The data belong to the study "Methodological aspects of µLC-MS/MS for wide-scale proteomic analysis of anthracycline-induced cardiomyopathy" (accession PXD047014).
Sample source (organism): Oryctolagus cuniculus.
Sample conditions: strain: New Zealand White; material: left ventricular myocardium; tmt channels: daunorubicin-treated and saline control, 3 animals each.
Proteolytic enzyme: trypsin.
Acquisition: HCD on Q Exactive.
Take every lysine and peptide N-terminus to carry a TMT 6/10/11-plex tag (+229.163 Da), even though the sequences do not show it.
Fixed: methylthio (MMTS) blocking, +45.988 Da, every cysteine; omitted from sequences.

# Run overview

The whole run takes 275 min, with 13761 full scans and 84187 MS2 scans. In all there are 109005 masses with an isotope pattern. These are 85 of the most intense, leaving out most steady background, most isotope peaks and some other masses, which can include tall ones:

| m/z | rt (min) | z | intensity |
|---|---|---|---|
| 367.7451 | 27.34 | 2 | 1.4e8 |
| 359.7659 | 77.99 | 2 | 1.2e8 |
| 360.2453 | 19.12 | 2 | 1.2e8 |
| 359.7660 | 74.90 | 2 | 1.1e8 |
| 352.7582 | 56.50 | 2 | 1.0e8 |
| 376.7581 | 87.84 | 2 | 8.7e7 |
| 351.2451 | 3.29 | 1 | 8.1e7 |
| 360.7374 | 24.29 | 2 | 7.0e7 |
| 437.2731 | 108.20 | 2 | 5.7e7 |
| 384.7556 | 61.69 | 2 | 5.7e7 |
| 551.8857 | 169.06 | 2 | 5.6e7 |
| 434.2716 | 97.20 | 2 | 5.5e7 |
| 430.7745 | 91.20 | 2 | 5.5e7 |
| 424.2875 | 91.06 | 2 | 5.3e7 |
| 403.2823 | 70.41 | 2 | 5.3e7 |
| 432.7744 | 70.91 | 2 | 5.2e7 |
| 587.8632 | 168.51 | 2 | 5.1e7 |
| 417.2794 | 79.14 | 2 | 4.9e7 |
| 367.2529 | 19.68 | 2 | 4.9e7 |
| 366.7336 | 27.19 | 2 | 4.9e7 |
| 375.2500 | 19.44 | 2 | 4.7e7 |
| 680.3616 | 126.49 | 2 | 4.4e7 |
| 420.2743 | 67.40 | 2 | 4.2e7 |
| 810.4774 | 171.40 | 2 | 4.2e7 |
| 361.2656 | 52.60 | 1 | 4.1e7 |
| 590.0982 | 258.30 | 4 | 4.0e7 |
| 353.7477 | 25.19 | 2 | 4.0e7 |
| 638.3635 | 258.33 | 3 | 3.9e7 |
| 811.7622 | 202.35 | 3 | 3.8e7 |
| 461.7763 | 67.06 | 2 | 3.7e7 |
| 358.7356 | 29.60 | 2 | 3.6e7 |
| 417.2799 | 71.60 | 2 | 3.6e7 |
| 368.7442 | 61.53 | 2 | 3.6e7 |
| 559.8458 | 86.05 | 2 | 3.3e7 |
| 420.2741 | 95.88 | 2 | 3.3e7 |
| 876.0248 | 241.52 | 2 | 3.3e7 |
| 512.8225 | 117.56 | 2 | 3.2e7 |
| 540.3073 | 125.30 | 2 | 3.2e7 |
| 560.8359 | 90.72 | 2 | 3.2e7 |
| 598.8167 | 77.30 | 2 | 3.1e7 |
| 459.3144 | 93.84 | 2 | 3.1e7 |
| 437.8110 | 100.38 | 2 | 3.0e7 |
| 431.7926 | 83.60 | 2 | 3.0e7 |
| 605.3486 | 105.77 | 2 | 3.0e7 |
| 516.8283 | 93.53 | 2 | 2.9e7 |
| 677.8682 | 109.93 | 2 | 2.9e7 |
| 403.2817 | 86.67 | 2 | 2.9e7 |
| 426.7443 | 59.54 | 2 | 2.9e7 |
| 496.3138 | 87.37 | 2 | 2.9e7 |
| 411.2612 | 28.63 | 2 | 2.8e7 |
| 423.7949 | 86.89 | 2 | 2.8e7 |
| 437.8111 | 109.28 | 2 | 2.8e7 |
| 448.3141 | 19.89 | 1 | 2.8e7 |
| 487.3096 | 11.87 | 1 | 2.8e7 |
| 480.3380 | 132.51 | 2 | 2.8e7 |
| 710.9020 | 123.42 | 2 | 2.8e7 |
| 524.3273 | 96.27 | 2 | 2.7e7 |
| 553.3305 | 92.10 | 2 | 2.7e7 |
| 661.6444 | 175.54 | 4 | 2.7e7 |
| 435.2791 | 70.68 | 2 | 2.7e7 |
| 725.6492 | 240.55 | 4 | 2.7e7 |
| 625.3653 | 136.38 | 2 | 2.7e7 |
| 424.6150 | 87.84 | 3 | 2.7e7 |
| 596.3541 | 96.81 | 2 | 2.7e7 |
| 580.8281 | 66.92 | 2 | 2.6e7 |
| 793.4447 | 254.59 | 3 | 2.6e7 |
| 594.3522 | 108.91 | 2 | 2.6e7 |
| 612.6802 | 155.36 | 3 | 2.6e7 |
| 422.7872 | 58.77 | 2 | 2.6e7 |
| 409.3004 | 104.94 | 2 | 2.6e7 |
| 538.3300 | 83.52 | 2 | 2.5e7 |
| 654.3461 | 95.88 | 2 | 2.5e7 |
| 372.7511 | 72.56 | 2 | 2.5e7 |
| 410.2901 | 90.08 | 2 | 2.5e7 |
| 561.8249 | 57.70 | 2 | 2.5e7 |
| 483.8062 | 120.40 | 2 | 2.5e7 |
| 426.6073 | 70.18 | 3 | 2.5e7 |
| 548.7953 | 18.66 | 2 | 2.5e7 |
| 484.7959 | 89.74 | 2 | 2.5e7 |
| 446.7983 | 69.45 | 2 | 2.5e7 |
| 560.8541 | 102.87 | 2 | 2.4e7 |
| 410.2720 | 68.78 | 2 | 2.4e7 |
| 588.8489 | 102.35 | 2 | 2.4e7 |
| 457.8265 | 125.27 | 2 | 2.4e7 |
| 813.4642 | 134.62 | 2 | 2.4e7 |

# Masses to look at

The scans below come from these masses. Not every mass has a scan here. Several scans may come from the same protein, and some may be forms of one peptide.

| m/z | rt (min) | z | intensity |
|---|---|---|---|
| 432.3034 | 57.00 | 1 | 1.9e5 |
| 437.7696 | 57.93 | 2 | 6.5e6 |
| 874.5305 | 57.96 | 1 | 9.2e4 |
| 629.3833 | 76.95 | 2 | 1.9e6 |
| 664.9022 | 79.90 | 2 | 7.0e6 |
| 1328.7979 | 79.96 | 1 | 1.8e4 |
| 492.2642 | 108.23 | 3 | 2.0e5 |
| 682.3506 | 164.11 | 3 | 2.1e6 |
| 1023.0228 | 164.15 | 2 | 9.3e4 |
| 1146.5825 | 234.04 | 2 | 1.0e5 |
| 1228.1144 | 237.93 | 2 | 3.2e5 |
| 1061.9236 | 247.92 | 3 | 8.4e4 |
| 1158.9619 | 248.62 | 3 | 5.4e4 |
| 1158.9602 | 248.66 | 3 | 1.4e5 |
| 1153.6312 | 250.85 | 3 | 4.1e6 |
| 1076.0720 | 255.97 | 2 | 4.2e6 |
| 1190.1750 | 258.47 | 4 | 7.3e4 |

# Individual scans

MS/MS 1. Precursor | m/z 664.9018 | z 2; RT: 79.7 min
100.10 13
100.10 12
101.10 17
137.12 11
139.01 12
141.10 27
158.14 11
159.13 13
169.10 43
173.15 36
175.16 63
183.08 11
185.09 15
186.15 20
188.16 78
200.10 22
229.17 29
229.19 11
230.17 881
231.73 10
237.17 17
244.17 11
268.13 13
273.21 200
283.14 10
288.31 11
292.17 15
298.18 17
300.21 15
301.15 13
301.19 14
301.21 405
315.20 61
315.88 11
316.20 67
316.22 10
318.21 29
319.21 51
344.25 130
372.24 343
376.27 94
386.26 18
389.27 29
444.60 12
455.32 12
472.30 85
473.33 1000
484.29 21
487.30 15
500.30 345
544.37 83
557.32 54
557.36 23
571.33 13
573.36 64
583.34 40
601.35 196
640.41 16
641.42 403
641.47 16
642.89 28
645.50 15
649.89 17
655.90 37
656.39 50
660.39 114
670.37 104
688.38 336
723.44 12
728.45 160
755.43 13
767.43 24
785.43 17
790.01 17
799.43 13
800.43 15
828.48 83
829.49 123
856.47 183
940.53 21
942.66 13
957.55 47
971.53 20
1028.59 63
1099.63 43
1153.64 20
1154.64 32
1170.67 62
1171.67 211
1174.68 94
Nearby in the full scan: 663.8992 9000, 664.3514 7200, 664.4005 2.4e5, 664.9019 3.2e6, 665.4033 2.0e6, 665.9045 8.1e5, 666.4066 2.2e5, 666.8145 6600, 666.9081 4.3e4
Fragment matches:
int(PA-CO)	141.10
int(PA)	169.10
int(SP)	185.09
int(AQ)	200.10
tag ion	230.17
a1	273.21
int(AQT-H2O)	283.14
int(AQT)	301.15
b1	301.21
a2	344.25
b2	372.24
y1	376.27
y2-H2O	455.32
a3	472.30
y2	473.33
b3	500.30
y3	544.37
a4	573.36
b4-H2O	583.34
b4	601.35
y4	641.42
precursor-H2O++	655.90
precursor-NH3++	656.39
a5	660.39
b5-H2O	670.37
b5	688.38
y5	728.45
b6-H2O	767.43
b6	785.43
a7	828.48
y6	829.49
b7	856.47
y7-NH3	940.53
y7	957.55
y8	1028.59
Proposed peptide: AAQTSPAPK (99%)
From: ATP synthase subunit beta (ATP5F1B, G1SQA8)

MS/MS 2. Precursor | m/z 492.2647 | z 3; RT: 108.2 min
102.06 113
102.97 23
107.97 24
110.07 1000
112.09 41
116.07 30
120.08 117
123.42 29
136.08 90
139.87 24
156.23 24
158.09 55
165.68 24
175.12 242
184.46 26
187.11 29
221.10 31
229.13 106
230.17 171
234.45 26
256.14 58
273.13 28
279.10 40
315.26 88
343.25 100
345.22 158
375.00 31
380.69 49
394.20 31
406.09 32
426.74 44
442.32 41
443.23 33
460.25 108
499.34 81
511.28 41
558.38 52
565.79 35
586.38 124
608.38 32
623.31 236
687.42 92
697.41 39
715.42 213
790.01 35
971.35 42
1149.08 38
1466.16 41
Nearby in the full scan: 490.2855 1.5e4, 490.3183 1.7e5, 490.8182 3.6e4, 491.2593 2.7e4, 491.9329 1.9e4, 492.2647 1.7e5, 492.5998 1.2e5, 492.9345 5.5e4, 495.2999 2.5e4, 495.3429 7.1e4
Fragment matches:
imm. E	102.06
imm. H	110.07
imm. R-NH3	112.09
imm. Y	136.08
y1-NH3	158.09
y1	175.12
y2-NH3	229.13
tag ion	230.17
int(YD)	279.10
a1	315.26
b1	343.25
y3	345.22
y6++	380.69
b6++	426.74
b2	442.32
y4-NH3	443.23
y4	460.25
b3	499.34
a4	558.38
b8++	565.79
b4	586.38
y5	623.31
a5	687.42
b5-H2O	697.41
b5	715.42
Proposed peptide: IVGSEHYDVAR (90%)
From: ATP synthase subunit beta (ATP5F1B, G1SQA8)

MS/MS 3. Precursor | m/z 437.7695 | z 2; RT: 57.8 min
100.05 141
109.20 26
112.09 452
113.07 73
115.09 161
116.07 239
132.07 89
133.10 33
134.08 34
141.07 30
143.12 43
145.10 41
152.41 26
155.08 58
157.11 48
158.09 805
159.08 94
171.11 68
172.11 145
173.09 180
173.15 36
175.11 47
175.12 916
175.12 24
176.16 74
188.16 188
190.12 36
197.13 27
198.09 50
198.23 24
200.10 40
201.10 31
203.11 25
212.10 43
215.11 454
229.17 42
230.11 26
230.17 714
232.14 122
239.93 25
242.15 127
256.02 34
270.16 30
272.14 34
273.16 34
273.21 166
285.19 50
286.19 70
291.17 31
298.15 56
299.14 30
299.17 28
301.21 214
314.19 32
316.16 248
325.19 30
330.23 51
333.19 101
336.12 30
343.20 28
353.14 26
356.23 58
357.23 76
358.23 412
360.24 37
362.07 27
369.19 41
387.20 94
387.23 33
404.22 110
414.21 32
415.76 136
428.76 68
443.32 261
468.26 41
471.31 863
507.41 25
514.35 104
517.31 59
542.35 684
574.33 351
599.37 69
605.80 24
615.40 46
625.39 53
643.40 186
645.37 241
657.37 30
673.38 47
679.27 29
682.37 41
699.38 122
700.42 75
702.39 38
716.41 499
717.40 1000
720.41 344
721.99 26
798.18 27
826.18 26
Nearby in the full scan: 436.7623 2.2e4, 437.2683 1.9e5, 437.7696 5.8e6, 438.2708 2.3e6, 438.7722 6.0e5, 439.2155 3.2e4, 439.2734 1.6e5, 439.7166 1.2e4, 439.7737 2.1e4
Fragment matches:
imm. R-NH3	112.09
int(TG-H2O)	141.07
int(GL-CO)	143.12
int(AT-CO)	145.10
int(AT-H2O)	155.08
y1-H2O	157.11
y1-NH3	158.09
int(TG)	159.08
int(GL)	171.11
int(AT)	173.09
y1	175.12
int(ATG-H2O)	212.10
y2-NH3	215.11
int(ATG)	230.11
tag ion	230.17
y2	232.14
int(GLA)	242.15
a1	273.21
b1	301.21
y3-NH3	316.16
a2	330.23
y3	333.19
int(GLAT)	343.20
b2	358.23
y4-NH3	387.20
y4	404.22
precursor-H2O++	428.76
a3	443.32
b3	471.31
a4	514.35
y5	517.31
b4	542.35
y6	574.33
a5	615.40
b5-H2O	625.39
b5	643.40
b6	700.42
Proposed peptide: AGLATGR (90%)
From: ATP synthase subunit beta (ATP5F1B, G1SQA8)

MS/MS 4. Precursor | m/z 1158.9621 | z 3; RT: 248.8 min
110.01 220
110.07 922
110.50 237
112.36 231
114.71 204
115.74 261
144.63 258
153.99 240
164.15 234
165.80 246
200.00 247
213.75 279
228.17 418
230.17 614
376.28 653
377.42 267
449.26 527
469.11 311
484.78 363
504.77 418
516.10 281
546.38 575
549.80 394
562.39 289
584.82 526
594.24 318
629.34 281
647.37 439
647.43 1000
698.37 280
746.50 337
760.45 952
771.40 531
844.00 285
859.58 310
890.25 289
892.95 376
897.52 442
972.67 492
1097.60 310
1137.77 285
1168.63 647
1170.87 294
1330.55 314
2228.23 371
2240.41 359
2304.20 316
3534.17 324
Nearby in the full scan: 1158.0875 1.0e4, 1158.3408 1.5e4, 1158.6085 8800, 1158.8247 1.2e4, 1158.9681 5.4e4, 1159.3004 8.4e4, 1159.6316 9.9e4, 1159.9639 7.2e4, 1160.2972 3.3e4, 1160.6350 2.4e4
Fragment matches:
imm. H	110.07
tag ion	230.17
y1	376.28
b6++	449.26
b7++	484.78
y3	546.38
b9++	584.82
b4	647.37
y4	647.43
y5	746.50
b5	760.45
b12++	771.40
y6	859.58
b6	897.52
y7	972.67
b8	1097.60
b9	1168.63
Proposed peptide: QFAAIHAEAPEFIEM[Oxidation]SVEQEILVTGIK (99%)
From: ATP synthase subunit beta (ATP5F1B, G1SQA8)

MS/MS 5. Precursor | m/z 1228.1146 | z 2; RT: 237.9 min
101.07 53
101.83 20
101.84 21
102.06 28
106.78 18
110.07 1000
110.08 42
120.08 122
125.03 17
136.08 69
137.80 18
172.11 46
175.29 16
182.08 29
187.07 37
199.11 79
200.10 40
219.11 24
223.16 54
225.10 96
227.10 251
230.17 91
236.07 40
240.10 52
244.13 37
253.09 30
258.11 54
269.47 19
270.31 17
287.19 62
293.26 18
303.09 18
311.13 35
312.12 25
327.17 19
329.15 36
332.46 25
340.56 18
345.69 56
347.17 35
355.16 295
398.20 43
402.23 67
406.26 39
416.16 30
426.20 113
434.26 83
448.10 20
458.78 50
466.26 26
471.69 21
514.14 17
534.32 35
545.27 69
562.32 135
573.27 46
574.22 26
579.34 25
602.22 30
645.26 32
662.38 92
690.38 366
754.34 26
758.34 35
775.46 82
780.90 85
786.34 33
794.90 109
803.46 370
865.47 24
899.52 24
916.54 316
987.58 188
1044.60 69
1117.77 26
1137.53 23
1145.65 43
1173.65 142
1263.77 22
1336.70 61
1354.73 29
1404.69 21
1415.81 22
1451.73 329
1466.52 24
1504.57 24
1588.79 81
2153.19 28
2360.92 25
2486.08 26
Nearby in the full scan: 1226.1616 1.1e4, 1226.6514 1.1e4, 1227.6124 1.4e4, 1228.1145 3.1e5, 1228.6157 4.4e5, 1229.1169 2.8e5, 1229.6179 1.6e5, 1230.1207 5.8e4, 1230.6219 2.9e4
Fragment matches:
imm. Q	101.07
imm. E	102.06
imm. H	110.07
imm. F	120.08
imm. Y	136.08
int(QA-CO)	172.11
y1	182.08
int(GE)	187.07
int(PE-CO)	199.11
int(QA)	200.10
int(AF)	219.11
int(DH-CO)	225.10
int(PE)	227.10
tag ion	230.17
int(EQ-H2O)	240.10
int(DH)	253.09
int(EQ)	258.11
b1	287.19
y2	329.15
int(QAF)	347.17
int(PEQ)	355.16
a2	406.26
int(YDH)	416.16
int(PEQA)	426.20
b2	434.26
a3	534.32
b3	562.32
int(PEQAF)	573.27
a4	662.38
b4	690.38
y6	754.34
a5	775.46
b12++	794.90
b5	803.46
b6-NH3	899.52
b6	916.54
b7	987.58
b8	1044.60
a9	1145.65
b9	1173.65
b10	1336.70
b11	1451.73
b12	1588.79
Proposed peptide: GFQQILAGEYDHLPEQAFY (99%)
From: ATP synthase subunit beta (ATP5F1B, G1SQA8)

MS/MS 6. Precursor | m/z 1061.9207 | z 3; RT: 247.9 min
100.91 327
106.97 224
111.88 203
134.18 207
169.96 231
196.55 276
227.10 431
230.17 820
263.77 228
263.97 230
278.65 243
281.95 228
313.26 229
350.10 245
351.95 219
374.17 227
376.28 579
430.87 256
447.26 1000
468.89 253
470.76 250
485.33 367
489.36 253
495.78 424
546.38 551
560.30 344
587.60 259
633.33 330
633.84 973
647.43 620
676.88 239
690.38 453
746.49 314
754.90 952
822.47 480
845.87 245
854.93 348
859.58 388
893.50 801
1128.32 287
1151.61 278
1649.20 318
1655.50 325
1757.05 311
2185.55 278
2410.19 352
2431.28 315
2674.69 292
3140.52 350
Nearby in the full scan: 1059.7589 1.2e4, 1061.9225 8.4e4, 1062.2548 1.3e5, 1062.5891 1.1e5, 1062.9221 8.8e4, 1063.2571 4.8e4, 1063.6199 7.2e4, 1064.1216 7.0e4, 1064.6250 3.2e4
Compared with scan 4, this peptide measures about 291.12 Da lighter. The peaks in common include that scan's y1, y3, y4, y5 and y6.
Fragment matches:
int(PE)	227.10
tag ion	230.17
int(PEF)	374.17
y1	376.28
b7++	447.26
b3	485.33
y2	489.36
b8++	495.78
y3	546.38
b9++	560.30
b10++	633.84
y4	647.43
b11++	690.38
y5	746.49
b12++	754.90
b6	822.47
b14-H2O++	854.93
y6	859.58
b7	893.50
Proposed peptide: AAIHAEAPEFIEMSVEQEILVTGIK (99%)
From: ATP synthase subunit beta (ATP5F1B, G1SQA8)

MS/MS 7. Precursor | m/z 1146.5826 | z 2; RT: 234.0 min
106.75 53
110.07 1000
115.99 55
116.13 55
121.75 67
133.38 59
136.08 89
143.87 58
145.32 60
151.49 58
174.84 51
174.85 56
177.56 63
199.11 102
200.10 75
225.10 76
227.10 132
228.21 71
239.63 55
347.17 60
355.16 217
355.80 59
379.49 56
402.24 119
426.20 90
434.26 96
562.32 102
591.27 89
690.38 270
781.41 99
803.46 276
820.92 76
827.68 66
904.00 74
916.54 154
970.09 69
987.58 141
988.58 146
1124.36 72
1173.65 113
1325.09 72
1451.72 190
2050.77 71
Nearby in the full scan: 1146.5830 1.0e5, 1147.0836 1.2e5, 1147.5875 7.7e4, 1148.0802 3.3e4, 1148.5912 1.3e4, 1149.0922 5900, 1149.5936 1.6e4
Relative to scan 5, the neutral mass is about 163.06 Da lighter. Shared peaks include scan 5's b2, b3, b4, b5, b6, b7, b9 and b11. Shifted by that mass: that scan's y6 to 591.27 (y5 here).
Fragment matches:
imm. H	110.07
imm. Y	136.08
int(PE-CO)	199.11
int(QA)	200.10
int(PE)	227.10
y3-H2O	347.17
int(PEQ)	355.16
int(PEQA)	426.20
b2	434.26
b3	562.32
y5	591.27
b4	690.38
b5	803.46
b6	916.54
b7	987.58
b7 M+1	988.58
b9	1173.65
b11	1451.72
Proposed peptide: GFQQILAGEYDHLPEQAF (99%)
From: ATP synthase subunit beta (ATP5F1B, G1SQA8)

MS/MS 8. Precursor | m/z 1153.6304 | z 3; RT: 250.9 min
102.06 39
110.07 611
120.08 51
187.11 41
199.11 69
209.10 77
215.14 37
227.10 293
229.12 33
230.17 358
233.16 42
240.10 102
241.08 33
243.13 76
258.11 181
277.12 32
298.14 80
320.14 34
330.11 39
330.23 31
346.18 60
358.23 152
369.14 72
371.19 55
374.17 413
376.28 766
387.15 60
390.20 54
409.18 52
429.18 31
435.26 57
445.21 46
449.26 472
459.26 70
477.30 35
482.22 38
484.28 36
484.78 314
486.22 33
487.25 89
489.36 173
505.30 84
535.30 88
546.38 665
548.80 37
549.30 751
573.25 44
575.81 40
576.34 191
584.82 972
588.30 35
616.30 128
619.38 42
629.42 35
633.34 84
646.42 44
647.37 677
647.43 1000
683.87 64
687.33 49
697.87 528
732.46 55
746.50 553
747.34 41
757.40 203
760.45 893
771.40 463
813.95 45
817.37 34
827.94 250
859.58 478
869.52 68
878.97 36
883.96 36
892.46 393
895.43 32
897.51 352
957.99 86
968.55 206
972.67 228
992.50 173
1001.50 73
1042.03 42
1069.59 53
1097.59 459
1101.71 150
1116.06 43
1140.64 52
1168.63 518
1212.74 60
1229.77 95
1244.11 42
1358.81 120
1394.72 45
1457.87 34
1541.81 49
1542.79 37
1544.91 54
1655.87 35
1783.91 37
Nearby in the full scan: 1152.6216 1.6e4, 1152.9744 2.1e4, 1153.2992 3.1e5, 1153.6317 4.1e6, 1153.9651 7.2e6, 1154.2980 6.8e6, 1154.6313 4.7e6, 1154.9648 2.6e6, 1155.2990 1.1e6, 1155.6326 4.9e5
Against scan 4, the neutral mass is about 16.00 Da lighter. Recurring here: that scan's b9++, b12++, y1, y3, y4, y5, y6 and y7.
Fragment matches:
imm. E	102.06
imm. H	110.07
imm. F	120.08
int(SV)	187.11
int(PE-CO)	199.11
int(HA)	209.10
int(IE-CO)	215.14
int(PE)	227.10
int(VE)	229.12
tag ion	230.17
int(EQ-H2O)	240.10
int(IE)	243.13
int(EQ)	258.11
int(EF)	277.12
int(EAP)	298.14
a1	330.23
b1	358.23
int(EQE-H2O)	369.14
int(QEI)	371.19
int(PEF)	374.17
y1	376.28
int(EQE)	387.15
int(EFI)	390.20
int(HAEA)	409.18
int(APEF)	445.21
b6++	449.26
a2	477.30
int(QEIL)	484.28
b7++	484.78
int(VEQE)	486.22
int(PEFI)	487.25
y2	489.36
b2	505.30
y3	546.38
b8++	549.30
b9-H2O++	575.81
b3	576.34
b9++	584.82
int(PEFIE)	616.30
a4	619.38
y4-H2O	629.42
b10++	633.34
b4	647.37
y4	647.43
b11++	697.87
a5	732.46
y5	746.50
int(PEFIEM)	747.34
b5	760.45
b12++	771.40
b13++	827.94
y6	859.58
a6	869.52
b14-NH3++	883.96
b14++	892.46
b6	897.51
b15++	957.99
b7	968.55
y7	972.67
b16-H2O++	992.50
b16++	1001.50
b17-H2O++	1042.03
a8	1069.59
b8	1097.59
y8	1101.71
a9	1140.64
b9	1168.63
y9-NH3	1212.74
y9	1229.77
b20++	1244.11
y10	1358.81
b11	1394.72
y11	1457.87
b12	1541.81
y12	1544.91
b14	1783.91
Proposed peptide: QFAAIHAEAPEFIEMSVEQEILVTGIK (99%)
From: ATP synthase subunit beta (ATP5F1B, G1SQA8)

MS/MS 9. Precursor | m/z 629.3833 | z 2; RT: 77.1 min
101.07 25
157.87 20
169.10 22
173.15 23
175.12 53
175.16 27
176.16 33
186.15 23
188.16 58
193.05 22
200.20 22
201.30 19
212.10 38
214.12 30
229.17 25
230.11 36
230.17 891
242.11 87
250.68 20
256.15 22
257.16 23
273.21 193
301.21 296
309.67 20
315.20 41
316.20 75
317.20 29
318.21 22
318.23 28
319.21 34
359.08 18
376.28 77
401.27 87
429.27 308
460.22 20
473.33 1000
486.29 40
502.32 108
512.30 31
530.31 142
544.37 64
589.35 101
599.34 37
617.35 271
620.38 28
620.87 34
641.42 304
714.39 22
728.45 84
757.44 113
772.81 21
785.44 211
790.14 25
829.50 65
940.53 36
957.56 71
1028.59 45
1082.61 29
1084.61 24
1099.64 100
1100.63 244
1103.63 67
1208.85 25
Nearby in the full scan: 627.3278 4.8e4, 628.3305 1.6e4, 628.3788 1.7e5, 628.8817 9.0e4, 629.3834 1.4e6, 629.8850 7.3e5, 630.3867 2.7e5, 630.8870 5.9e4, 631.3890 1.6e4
Relative to scan 1, the neutral mass is about 71.04 Da lighter. The peaks in common include scan 1's b1, y1, y2, y3, y4, y5, y6 and y7. Moved by the same mass: that scan's b3 to 429.27 (b2 here), b4 to 530.31 (b3 here), b5 to 617.35 (b4 here), b6 to 714.39 (b5 here), b7 to 785.44 (b6 here).
Fragment matches:
imm. Q	101.07
int(PA)	169.10
int(QT-H2O)	212.10
int(QT)	230.11
tag ion	230.17
a1	273.21
b1	301.21
y1	376.28
a2	401.27
b2	429.27
y2	473.33
a3	502.32
b3-H2O	512.30
b3	530.31
y3	544.37
a4	589.35
b4-H2O	599.34
b4	617.35
precursor-H2O++	620.38
precursor-NH3++	620.87
y4	641.42
b5	714.39
y5	728.45
a6	757.44
b6	785.44
y6	829.50
y7-NH3	940.53
y7	957.56
Proposed peptide: AQTSPAPK (99%)
From: ATP synthase subunit beta (ATP5F1B, G1SQA8)

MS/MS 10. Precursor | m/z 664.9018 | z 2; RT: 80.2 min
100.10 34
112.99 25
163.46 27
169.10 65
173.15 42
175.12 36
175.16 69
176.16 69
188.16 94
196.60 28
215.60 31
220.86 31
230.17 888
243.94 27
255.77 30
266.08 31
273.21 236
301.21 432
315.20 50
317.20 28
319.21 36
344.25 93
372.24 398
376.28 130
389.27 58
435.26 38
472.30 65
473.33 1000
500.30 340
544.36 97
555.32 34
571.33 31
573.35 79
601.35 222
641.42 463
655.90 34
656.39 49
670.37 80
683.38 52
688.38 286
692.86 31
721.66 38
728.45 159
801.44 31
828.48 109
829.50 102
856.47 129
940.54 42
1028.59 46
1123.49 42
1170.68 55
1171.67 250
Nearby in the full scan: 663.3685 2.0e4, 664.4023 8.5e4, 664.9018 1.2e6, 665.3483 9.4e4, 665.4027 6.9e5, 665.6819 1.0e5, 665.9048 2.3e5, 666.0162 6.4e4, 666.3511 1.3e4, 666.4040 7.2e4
The same precursor as scan 1 and at about the same time. The peaks in common include that scan's b7, y1, y2, y3, y4, y5, y6 and y8.
Fragment matches:
int(PA)	169.10
tag ion	230.17
a1	273.21
b1	301.21
a2	344.25
b2	372.24
y1	376.28
a3	472.30
y2	473.33
b3	500.30
y3	544.36
a4	573.35
b4	601.35
y4	641.42
precursor-H2O++	655.90
precursor-NH3++	656.39
b5-H2O	670.37
b5	688.38
y5	728.45
a7	828.48
y6	829.50
b7	856.47
y7-NH3	940.54
y8	1028.59
Proposed peptide: AAQTSPAPK (99%)
From: ATP synthase subunit beta (ATP5F1B, G1SQA8)

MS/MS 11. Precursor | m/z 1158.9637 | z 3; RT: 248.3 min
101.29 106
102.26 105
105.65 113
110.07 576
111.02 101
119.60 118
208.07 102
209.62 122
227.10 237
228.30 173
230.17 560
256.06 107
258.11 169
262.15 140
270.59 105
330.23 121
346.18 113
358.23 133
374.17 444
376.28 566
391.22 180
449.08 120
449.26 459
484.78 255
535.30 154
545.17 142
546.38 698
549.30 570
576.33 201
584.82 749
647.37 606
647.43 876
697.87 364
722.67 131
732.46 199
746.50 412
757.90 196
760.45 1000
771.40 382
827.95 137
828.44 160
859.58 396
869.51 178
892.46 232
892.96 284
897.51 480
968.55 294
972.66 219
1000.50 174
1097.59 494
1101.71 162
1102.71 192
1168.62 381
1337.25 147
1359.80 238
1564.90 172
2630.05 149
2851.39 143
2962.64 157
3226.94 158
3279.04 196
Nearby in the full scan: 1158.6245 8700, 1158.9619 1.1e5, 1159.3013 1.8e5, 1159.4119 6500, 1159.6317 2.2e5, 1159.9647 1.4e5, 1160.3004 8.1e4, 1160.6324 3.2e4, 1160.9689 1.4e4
The same precursor as scan 4 and at about the same time. The peaks in common include that scan's b9++, b12++, y1, y3, y4, y5, y6 and y7.
Fragment matches:
imm. H	110.07
int(PE)	227.10
tag ion	230.17
int(EQ)	258.11
a1	330.23
b1	358.23
int(PEF)	374.17
y1	376.28
b6++	449.26
b7++	484.78
y3	546.38
b8++	549.30
b3	576.33
b9++	584.82
b4	647.37
y4	647.43
b11++	697.87
a5	732.46
y5	746.50
b5	760.45
b12++	771.40
b13++	827.95
b13++ M+1	828.44
y6	859.58
a6	869.51
b14++	892.46
b14++ M+1	892.96
b6	897.51
b7	968.55
y7	972.66
b16-H2O++	1000.50
b8	1097.59
y8	1101.71
y8 M+1	1102.71
b9	1168.62
Proposed peptide: QFAAIHAEAPEFIEM[Oxidation]SVEQEILVTGIK (99%)
From: ATP synthase subunit beta (ATP5F1B, G1SQA8)

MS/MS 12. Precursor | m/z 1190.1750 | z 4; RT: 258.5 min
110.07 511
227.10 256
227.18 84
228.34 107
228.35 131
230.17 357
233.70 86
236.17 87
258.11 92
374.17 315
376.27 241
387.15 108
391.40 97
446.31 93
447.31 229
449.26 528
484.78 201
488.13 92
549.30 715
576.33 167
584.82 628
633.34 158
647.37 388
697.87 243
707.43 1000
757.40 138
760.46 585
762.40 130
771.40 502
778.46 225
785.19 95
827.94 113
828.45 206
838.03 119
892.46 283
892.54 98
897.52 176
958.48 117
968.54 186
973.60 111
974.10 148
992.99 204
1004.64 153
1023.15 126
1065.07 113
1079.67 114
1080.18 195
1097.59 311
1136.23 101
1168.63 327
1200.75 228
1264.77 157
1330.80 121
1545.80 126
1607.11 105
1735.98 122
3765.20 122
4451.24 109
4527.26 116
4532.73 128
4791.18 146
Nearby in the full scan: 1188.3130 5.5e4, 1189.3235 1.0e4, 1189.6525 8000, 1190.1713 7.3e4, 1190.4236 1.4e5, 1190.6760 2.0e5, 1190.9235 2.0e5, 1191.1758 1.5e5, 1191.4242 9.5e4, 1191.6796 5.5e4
Compared with scan 8, the neutral mass is about 1298.80 Da heavier. Recurring here: that scan's b9, b9++, b10++, b11++, b12++, b13++, b14++ and y1.
Fragment matches:
imm. H	110.07
int(PE)	227.10
int(IL)	227.18
tag ion	230.17
int(EQ)	258.11
int(PEF)	374.17
y1	376.27
int(EQE)	387.15
y2	447.31
b6++	449.26
b7++	484.78
b8++	549.30
b3	576.33
b9++	584.82
b10++	633.34
b4	647.37
b11++	697.87
y4	707.43
b5	760.46
b12-H2O++	762.40
b12++	771.40
y5	778.46
b13++	827.94
y11++	838.03
b14++	892.46
b6	897.52
b7	968.54
y14++	973.60
y14++ M+1	974.10
b16-NH3++	992.99
y7	1004.64
y15++	1023.15
y16++	1079.67
y16++ M+1	1080.18
b8	1097.59
y17++	1136.23
b9	1168.63
y18++	1200.75
y19++	1264.77
Proposed peptide: QFAAIHAEAPEFIEMSVEQEILVTGIKVVDLLAPYAK (95%)
From: ATP synthase subunit beta (ATP5F1B, G1SQA8)

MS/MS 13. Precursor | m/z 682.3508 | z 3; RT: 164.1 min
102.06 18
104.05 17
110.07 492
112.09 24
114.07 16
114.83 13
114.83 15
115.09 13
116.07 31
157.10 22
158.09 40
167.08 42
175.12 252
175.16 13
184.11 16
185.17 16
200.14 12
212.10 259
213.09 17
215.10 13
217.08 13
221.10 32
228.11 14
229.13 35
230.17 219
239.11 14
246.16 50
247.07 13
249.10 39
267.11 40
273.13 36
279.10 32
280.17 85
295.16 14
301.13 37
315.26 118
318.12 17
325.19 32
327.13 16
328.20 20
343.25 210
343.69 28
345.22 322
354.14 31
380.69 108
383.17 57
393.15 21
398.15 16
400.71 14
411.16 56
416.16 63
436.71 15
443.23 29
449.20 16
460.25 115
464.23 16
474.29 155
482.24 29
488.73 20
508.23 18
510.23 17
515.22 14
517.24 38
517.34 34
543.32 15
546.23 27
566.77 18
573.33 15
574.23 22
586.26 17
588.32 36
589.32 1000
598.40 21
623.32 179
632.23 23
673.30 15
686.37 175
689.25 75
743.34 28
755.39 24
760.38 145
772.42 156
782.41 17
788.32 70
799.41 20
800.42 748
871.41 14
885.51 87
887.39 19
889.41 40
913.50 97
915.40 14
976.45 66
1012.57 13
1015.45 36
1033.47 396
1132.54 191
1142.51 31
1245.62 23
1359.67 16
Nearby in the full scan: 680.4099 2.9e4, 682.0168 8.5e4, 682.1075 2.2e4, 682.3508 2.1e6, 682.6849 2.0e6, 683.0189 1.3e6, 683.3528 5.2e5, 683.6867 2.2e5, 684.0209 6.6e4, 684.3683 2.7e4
Relative to scan 2, the neutral mass is about 570.26 Da heavier. The peaks in common include scan 2's b1, y1, y3, y4, y5 and y6++. Shifted by that mass: scan 2's b2 to 1012.57 (b7 here).
Fragment matches:
imm. E	102.06
imm. M	104.05
imm. H	110.07
imm. R-NH3	112.09
int(VG)	157.10
y1-NH3	158.09
y1	175.12
int(PN-CO)	184.11
int(PN)	212.10
int(DP)	213.09
int(DV)	215.10
int(SE)	217.08
y2-NH3	229.13
tag ion	230.17
int(EH-CO)	239.11
y2	246.16
int(MD)	247.07
int(EH-H2O)	249.10
int(EH)	267.11
int(HY-CO)	273.13
int(YD)	279.10
int(HY)	301.13
a1	315.26
int(PNI)	325.19
int(DPN)	327.13
y3-NH3	328.20
b1	343.25
y3	345.22
int(SEH)	354.14
y6++	380.69
int(GSEH)	411.16
int(HYD)	416.16
y4-NH3	443.23
int(YDVA)	449.20
y4	460.25
b2	474.29
y8++	488.73
y9-H2O++	508.23
int(HYDV)	515.22
y9++	517.24
y10++	566.77
b3	589.32
y5	623.32
b4	686.37
y6-NH3	743.34
y6	760.38
a5	772.42
b5-H2O	782.41
b5	800.42
y7-H2O	871.41
a6	885.51
y7	889.41
b6	913.50
y8	976.45
b7	1012.57
y9-H2O	1015.45
y9	1033.47
y10	1132.54
y11	1245.62
y12	1359.67
Proposed peptide: IMDPNIVGSEHYDVAR (99%)
From: ATP synthase subunit beta (ATP5F1B, G1SQA8)

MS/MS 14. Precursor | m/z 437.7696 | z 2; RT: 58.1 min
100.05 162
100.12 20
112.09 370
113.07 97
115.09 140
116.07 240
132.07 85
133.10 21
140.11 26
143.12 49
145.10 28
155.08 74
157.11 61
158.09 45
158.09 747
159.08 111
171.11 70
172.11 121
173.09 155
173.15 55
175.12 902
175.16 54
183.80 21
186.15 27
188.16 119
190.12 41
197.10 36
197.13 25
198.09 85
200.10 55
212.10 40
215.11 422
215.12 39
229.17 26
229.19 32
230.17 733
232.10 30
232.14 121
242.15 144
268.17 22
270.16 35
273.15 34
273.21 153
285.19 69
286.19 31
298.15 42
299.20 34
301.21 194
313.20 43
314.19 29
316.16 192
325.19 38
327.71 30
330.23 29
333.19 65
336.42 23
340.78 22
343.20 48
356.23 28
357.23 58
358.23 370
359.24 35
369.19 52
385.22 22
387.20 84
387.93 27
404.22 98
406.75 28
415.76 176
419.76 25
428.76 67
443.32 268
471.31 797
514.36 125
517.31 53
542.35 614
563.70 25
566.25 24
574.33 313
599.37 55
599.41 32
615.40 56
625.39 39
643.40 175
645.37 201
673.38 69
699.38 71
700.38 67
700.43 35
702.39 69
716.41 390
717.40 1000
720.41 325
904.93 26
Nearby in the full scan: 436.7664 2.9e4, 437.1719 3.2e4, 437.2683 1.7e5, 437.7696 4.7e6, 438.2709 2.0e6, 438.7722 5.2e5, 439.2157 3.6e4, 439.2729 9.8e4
The same precursor as scan 3 and at about the same time. Shared peaks include scan 3's b4, b5, y1, y2, y3, y4, y5 and y6.
Fragment matches:
imm. R-NH3	112.09
int(GL-CO)	143.12
int(AT-CO)	145.10
int(AT-H2O)	155.08
y1-H2O	157.11
y1-NH3	158.09
int(TG)	159.08
int(GL)	171.11
int(AT)	173.09
y1	175.12
y2-NH3	215.11
tag ion	230.17
y2	232.14
int(GLA)	242.15
a1	273.21
b1	301.21
y3-NH3	316.16
a2	330.23
y3	333.19
int(GLAT)	343.20
b2	358.23
y4-NH3	387.20
y4	404.22
precursor-H2O++	428.76
a3	443.32
b3	471.31
a4	514.36
y5	517.31
b4	542.35
y6	574.33
a5	615.40
b5-H2O	625.39
b5	643.40
Proposed peptide: AGLATGR (90%)
From: ATP synthase subunit beta (ATP5F1B, G1SQA8)

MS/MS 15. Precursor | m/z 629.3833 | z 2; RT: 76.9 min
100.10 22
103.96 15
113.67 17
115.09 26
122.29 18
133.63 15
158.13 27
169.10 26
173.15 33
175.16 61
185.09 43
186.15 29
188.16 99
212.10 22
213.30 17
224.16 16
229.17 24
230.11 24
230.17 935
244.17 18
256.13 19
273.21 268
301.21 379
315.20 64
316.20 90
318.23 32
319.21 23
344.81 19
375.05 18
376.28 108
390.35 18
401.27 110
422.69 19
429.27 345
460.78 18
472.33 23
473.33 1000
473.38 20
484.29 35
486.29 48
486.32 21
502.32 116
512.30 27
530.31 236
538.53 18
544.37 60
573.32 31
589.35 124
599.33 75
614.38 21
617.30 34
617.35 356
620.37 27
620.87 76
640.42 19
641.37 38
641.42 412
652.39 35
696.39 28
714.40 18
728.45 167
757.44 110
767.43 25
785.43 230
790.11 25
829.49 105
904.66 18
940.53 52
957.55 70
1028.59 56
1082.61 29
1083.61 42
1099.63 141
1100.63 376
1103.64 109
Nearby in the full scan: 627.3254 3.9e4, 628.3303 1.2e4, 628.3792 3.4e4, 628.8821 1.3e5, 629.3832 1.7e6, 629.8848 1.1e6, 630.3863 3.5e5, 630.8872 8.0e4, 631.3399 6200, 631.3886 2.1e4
The same precursor as scan 9 and at about the same time. The peaks in common include that scan's b6, y1, y2, y3, y4, y5, y6 and y7.
Fragment matches:
int(PA)	169.10
int(SP)	185.09
int(QT-H2O)	212.10
int(QT)	230.11
tag ion	230.17
int(SPA)	256.13
a1	273.21
b1	301.21
y1	376.28
a2	401.27
b2	429.27
y2	473.33
a3	502.32
b3-H2O	512.30
b3	530.31
y3	544.37
a4	589.35
b4-H2O	599.33
b4	617.35
precursor-H2O++	620.37
precursor-NH3++	620.87
y4	641.42
b5-H2O	696.39
b5	714.40
y5	728.45
a6	757.44
b6-H2O	767.43
b6	785.43
y6	829.49
y7-NH3	940.53
y7	957.55
Proposed peptide: AQTSPAPK (99%)
From: ATP synthase subunit beta (ATP5F1B, G1SQA8)

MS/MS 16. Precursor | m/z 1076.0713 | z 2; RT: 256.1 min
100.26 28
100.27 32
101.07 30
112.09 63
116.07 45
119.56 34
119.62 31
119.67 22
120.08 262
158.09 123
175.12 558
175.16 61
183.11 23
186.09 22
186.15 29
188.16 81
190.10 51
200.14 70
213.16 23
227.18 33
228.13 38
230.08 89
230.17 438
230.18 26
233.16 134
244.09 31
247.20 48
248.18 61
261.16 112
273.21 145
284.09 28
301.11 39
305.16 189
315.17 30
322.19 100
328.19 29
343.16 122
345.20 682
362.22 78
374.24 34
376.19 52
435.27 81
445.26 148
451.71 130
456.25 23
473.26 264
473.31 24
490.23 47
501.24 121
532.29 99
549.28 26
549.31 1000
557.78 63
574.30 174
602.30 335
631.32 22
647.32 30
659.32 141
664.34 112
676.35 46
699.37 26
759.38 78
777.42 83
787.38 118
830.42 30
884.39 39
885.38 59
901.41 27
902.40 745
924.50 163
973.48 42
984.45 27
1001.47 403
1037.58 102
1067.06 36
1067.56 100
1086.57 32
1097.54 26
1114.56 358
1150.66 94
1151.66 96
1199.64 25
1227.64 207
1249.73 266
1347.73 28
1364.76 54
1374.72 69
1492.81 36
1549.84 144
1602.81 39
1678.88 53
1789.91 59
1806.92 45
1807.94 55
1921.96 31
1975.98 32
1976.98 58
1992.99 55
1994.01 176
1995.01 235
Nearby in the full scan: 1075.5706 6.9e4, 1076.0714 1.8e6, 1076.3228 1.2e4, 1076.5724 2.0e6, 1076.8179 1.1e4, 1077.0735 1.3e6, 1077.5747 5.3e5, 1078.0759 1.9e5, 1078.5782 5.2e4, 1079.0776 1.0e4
Fragment matches:
imm. Q	101.07
imm. R-NH3	112.09
imm. F	120.08
y1-NH3	158.09
y1	175.12
int(GQ)	186.09
int(NI-CO)	200.14
int(VL)	213.16
int(LL)	227.18
int(NI)	228.13
int(DN)	230.08
tag ion	230.17
int(LF-CO)	233.16
int(QD)	244.09
int(LF)	261.16
int(GQD)	301.11
y2-NH3	305.16
y2	322.19
int(DVL)	328.19
int(QDV)	343.16
b1	345.20
int(LLF)	374.24
int(FID)	376.19
y3	435.27
a2	445.26
int(QDVL)	456.25
b2	473.26
int(VLLF)	473.31
int(FIDN)	490.23
y4-NH3	532.29
y4	549.31
a3	574.30
b3	602.30
a4	631.32
y5-NH3	647.32
b4	659.32
y5	664.34
a5	759.38
y6	777.42
b5	787.38
b6-H2O	884.39
b6-NH3	885.38
b6	902.40
y7	924.50
a7	973.48
b7-NH3	984.45
b7	1001.47
y8	1037.58
precursor-H2O++	1067.06
precursor-NH3++	1067.56
a8	1086.57
b8-NH3	1097.54
b8	1114.56
y9	1150.66
y9 M+1	1151.66
a9	1199.64
b9	1227.64
y10	1249.73
y11-NH3	1347.73
y11	1364.76
b10	1374.72
y12	1492.81
y13	1549.84
b12	1602.81
y14	1678.88
y15-NH3	1789.91
y15	1806.92
Proposed peptide: DQEGQDVLLFIDNIFR (99%)
From: ATP synthase subunit beta (ATP5F1B, G1SQA8)

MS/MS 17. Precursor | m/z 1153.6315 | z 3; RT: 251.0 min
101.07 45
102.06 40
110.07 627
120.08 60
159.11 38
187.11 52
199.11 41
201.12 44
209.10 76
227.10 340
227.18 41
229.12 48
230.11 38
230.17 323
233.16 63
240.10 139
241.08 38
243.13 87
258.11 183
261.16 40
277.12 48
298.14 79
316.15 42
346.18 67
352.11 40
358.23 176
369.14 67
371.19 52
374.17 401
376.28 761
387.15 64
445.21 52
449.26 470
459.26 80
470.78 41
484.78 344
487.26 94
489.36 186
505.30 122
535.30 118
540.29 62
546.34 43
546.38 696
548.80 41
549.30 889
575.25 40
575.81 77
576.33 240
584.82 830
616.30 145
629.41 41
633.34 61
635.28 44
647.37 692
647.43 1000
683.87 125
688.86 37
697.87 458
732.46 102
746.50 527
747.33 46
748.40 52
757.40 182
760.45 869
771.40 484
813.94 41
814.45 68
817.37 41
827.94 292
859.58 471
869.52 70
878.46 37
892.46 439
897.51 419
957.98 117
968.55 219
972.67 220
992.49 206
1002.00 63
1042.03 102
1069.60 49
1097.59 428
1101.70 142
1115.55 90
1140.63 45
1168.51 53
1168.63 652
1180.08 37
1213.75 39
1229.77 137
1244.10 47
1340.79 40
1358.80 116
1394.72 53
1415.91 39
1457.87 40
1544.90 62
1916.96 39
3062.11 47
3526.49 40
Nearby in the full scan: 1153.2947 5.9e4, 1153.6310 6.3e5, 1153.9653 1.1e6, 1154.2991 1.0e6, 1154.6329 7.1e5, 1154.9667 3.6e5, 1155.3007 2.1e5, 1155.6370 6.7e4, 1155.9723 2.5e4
The same precursor as scan 8 and at about the same time. The peaks in common include that scan's y5, y6, y7, y8, y9, y10, y11 and y12.
Fragment matches:
imm. Q	101.07
imm. E	102.06
imm. H	110.07
imm. F	120.08
int(SV-CO)	159.11
int(SV)	187.11
int(PE-CO)	199.11
int(VT)	201.12
int(HA)	209.10
int(PE)	227.10
int(IL)	227.18
int(VE)	229.12
int(EQ-CO)	230.11
tag ion	230.17
int(FI-CO)	233.16
int(EQ-H2O)	240.10
int(IE)	243.13
int(EQ)	258.11
int(FI)	261.16
int(EF)	277.12
int(EAP)	298.14
int(SVE)	316.15
b1	358.23
int(EQE-H2O)	369.14
int(QEI)	371.19
int(PEF)	374.17
y1	376.28
int(EQE)	387.15
int(APEF)	445.21
b6++	449.26
b7++	484.78
int(PEFI)	487.26
y2	489.36
b2	505.30
b8-H2O++	540.29
y3	546.38
b8++	549.30
b9-H2O++	575.81
b3	576.33
b9++	584.82
int(PEFIE)	616.30
y4-H2O	629.41
b10++	633.34
b4	647.37
y4	647.43
b11-H2O++	688.86
b11++	697.87
a5	732.46
y5	746.50
int(PEFIEM)	747.33
b5	760.45
b12++	771.40
b13++	827.94
y6	859.58
a6	869.52
b14++	892.46
b6	897.51
b15++	957.98
b7	968.55
y7	972.67
b16-H2O++	992.49
b17-H2O++	1042.03
a8	1069.60
b8	1097.59
y8	1101.70
b18++	1115.55
a9	1140.63
b9	1168.63
y9	1229.77
b20++	1244.10
y10-H2O	1340.79
y10	1358.80
b11	1394.72
y11	1457.87
y12	1544.90
Proposed peptide: QFAAIHAEAPEFIEMSVEQEILVTGIK (99%)
From: ATP synthase subunit beta (ATP5F1B, G1SQA8)

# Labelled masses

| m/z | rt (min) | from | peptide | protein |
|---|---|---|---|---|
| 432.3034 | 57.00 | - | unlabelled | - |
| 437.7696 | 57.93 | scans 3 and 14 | AGLATGR | ATP5F1B |
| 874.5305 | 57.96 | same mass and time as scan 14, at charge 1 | AGLATGR | ATP5F1B |
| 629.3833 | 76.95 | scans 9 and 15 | AQTSPAPK | ATP5F1B |
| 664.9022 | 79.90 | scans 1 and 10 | AAQTSPAPK | ATP5F1B |
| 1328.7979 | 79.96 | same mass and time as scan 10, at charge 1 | AAQTSPAPK | ATP5F1B |
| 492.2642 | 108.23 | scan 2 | IVGSEHYDVAR | ATP5F1B |
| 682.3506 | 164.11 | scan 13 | IMDPNIVGSEHYDVAR | ATP5F1B |
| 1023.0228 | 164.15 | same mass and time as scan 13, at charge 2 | IMDPNIVGSEHYDVAR | ATP5F1B |
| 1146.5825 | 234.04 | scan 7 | GFQQILAGEYDHLPEQAF | ATP5F1B |
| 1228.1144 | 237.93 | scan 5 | GFQQILAGEYDHLPEQAFY | ATP5F1B |
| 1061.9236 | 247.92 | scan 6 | AAIHAEAPEFIEMSVEQEILVTGIK | ATP5F1B |
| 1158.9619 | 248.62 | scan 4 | QFAAIHAEAPEFIEM[Oxidation]SVEQEILVTGIK | ATP5F1B |
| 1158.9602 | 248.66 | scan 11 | QFAAIHAEAPEFIEM[Oxidation]SVEQEILVTGIK | ATP5F1B |
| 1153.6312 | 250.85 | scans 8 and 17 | QFAAIHAEAPEFIEMSVEQEILVTGIK | ATP5F1B |
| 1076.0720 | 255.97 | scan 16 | DQEGQDVLLFIDNIFR | ATP5F1B |
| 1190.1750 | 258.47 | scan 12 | QFAAIHAEAPEFIEMSVEQEILVTGIKVVDLLAPYAK | ATP5F1B |

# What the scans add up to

- Scans 1, 2, 3, 4, 5, 6, 7, 8, 9, 10, 11, 12, 13, 14, 15, 16 and 17: 11 peptides of ATP synthase subunit beta (ATP5F1B, G1SQA8). These scans cover residues 47-62, 162-198, 295-310, 407-422 and 490-508 of its 528 residues.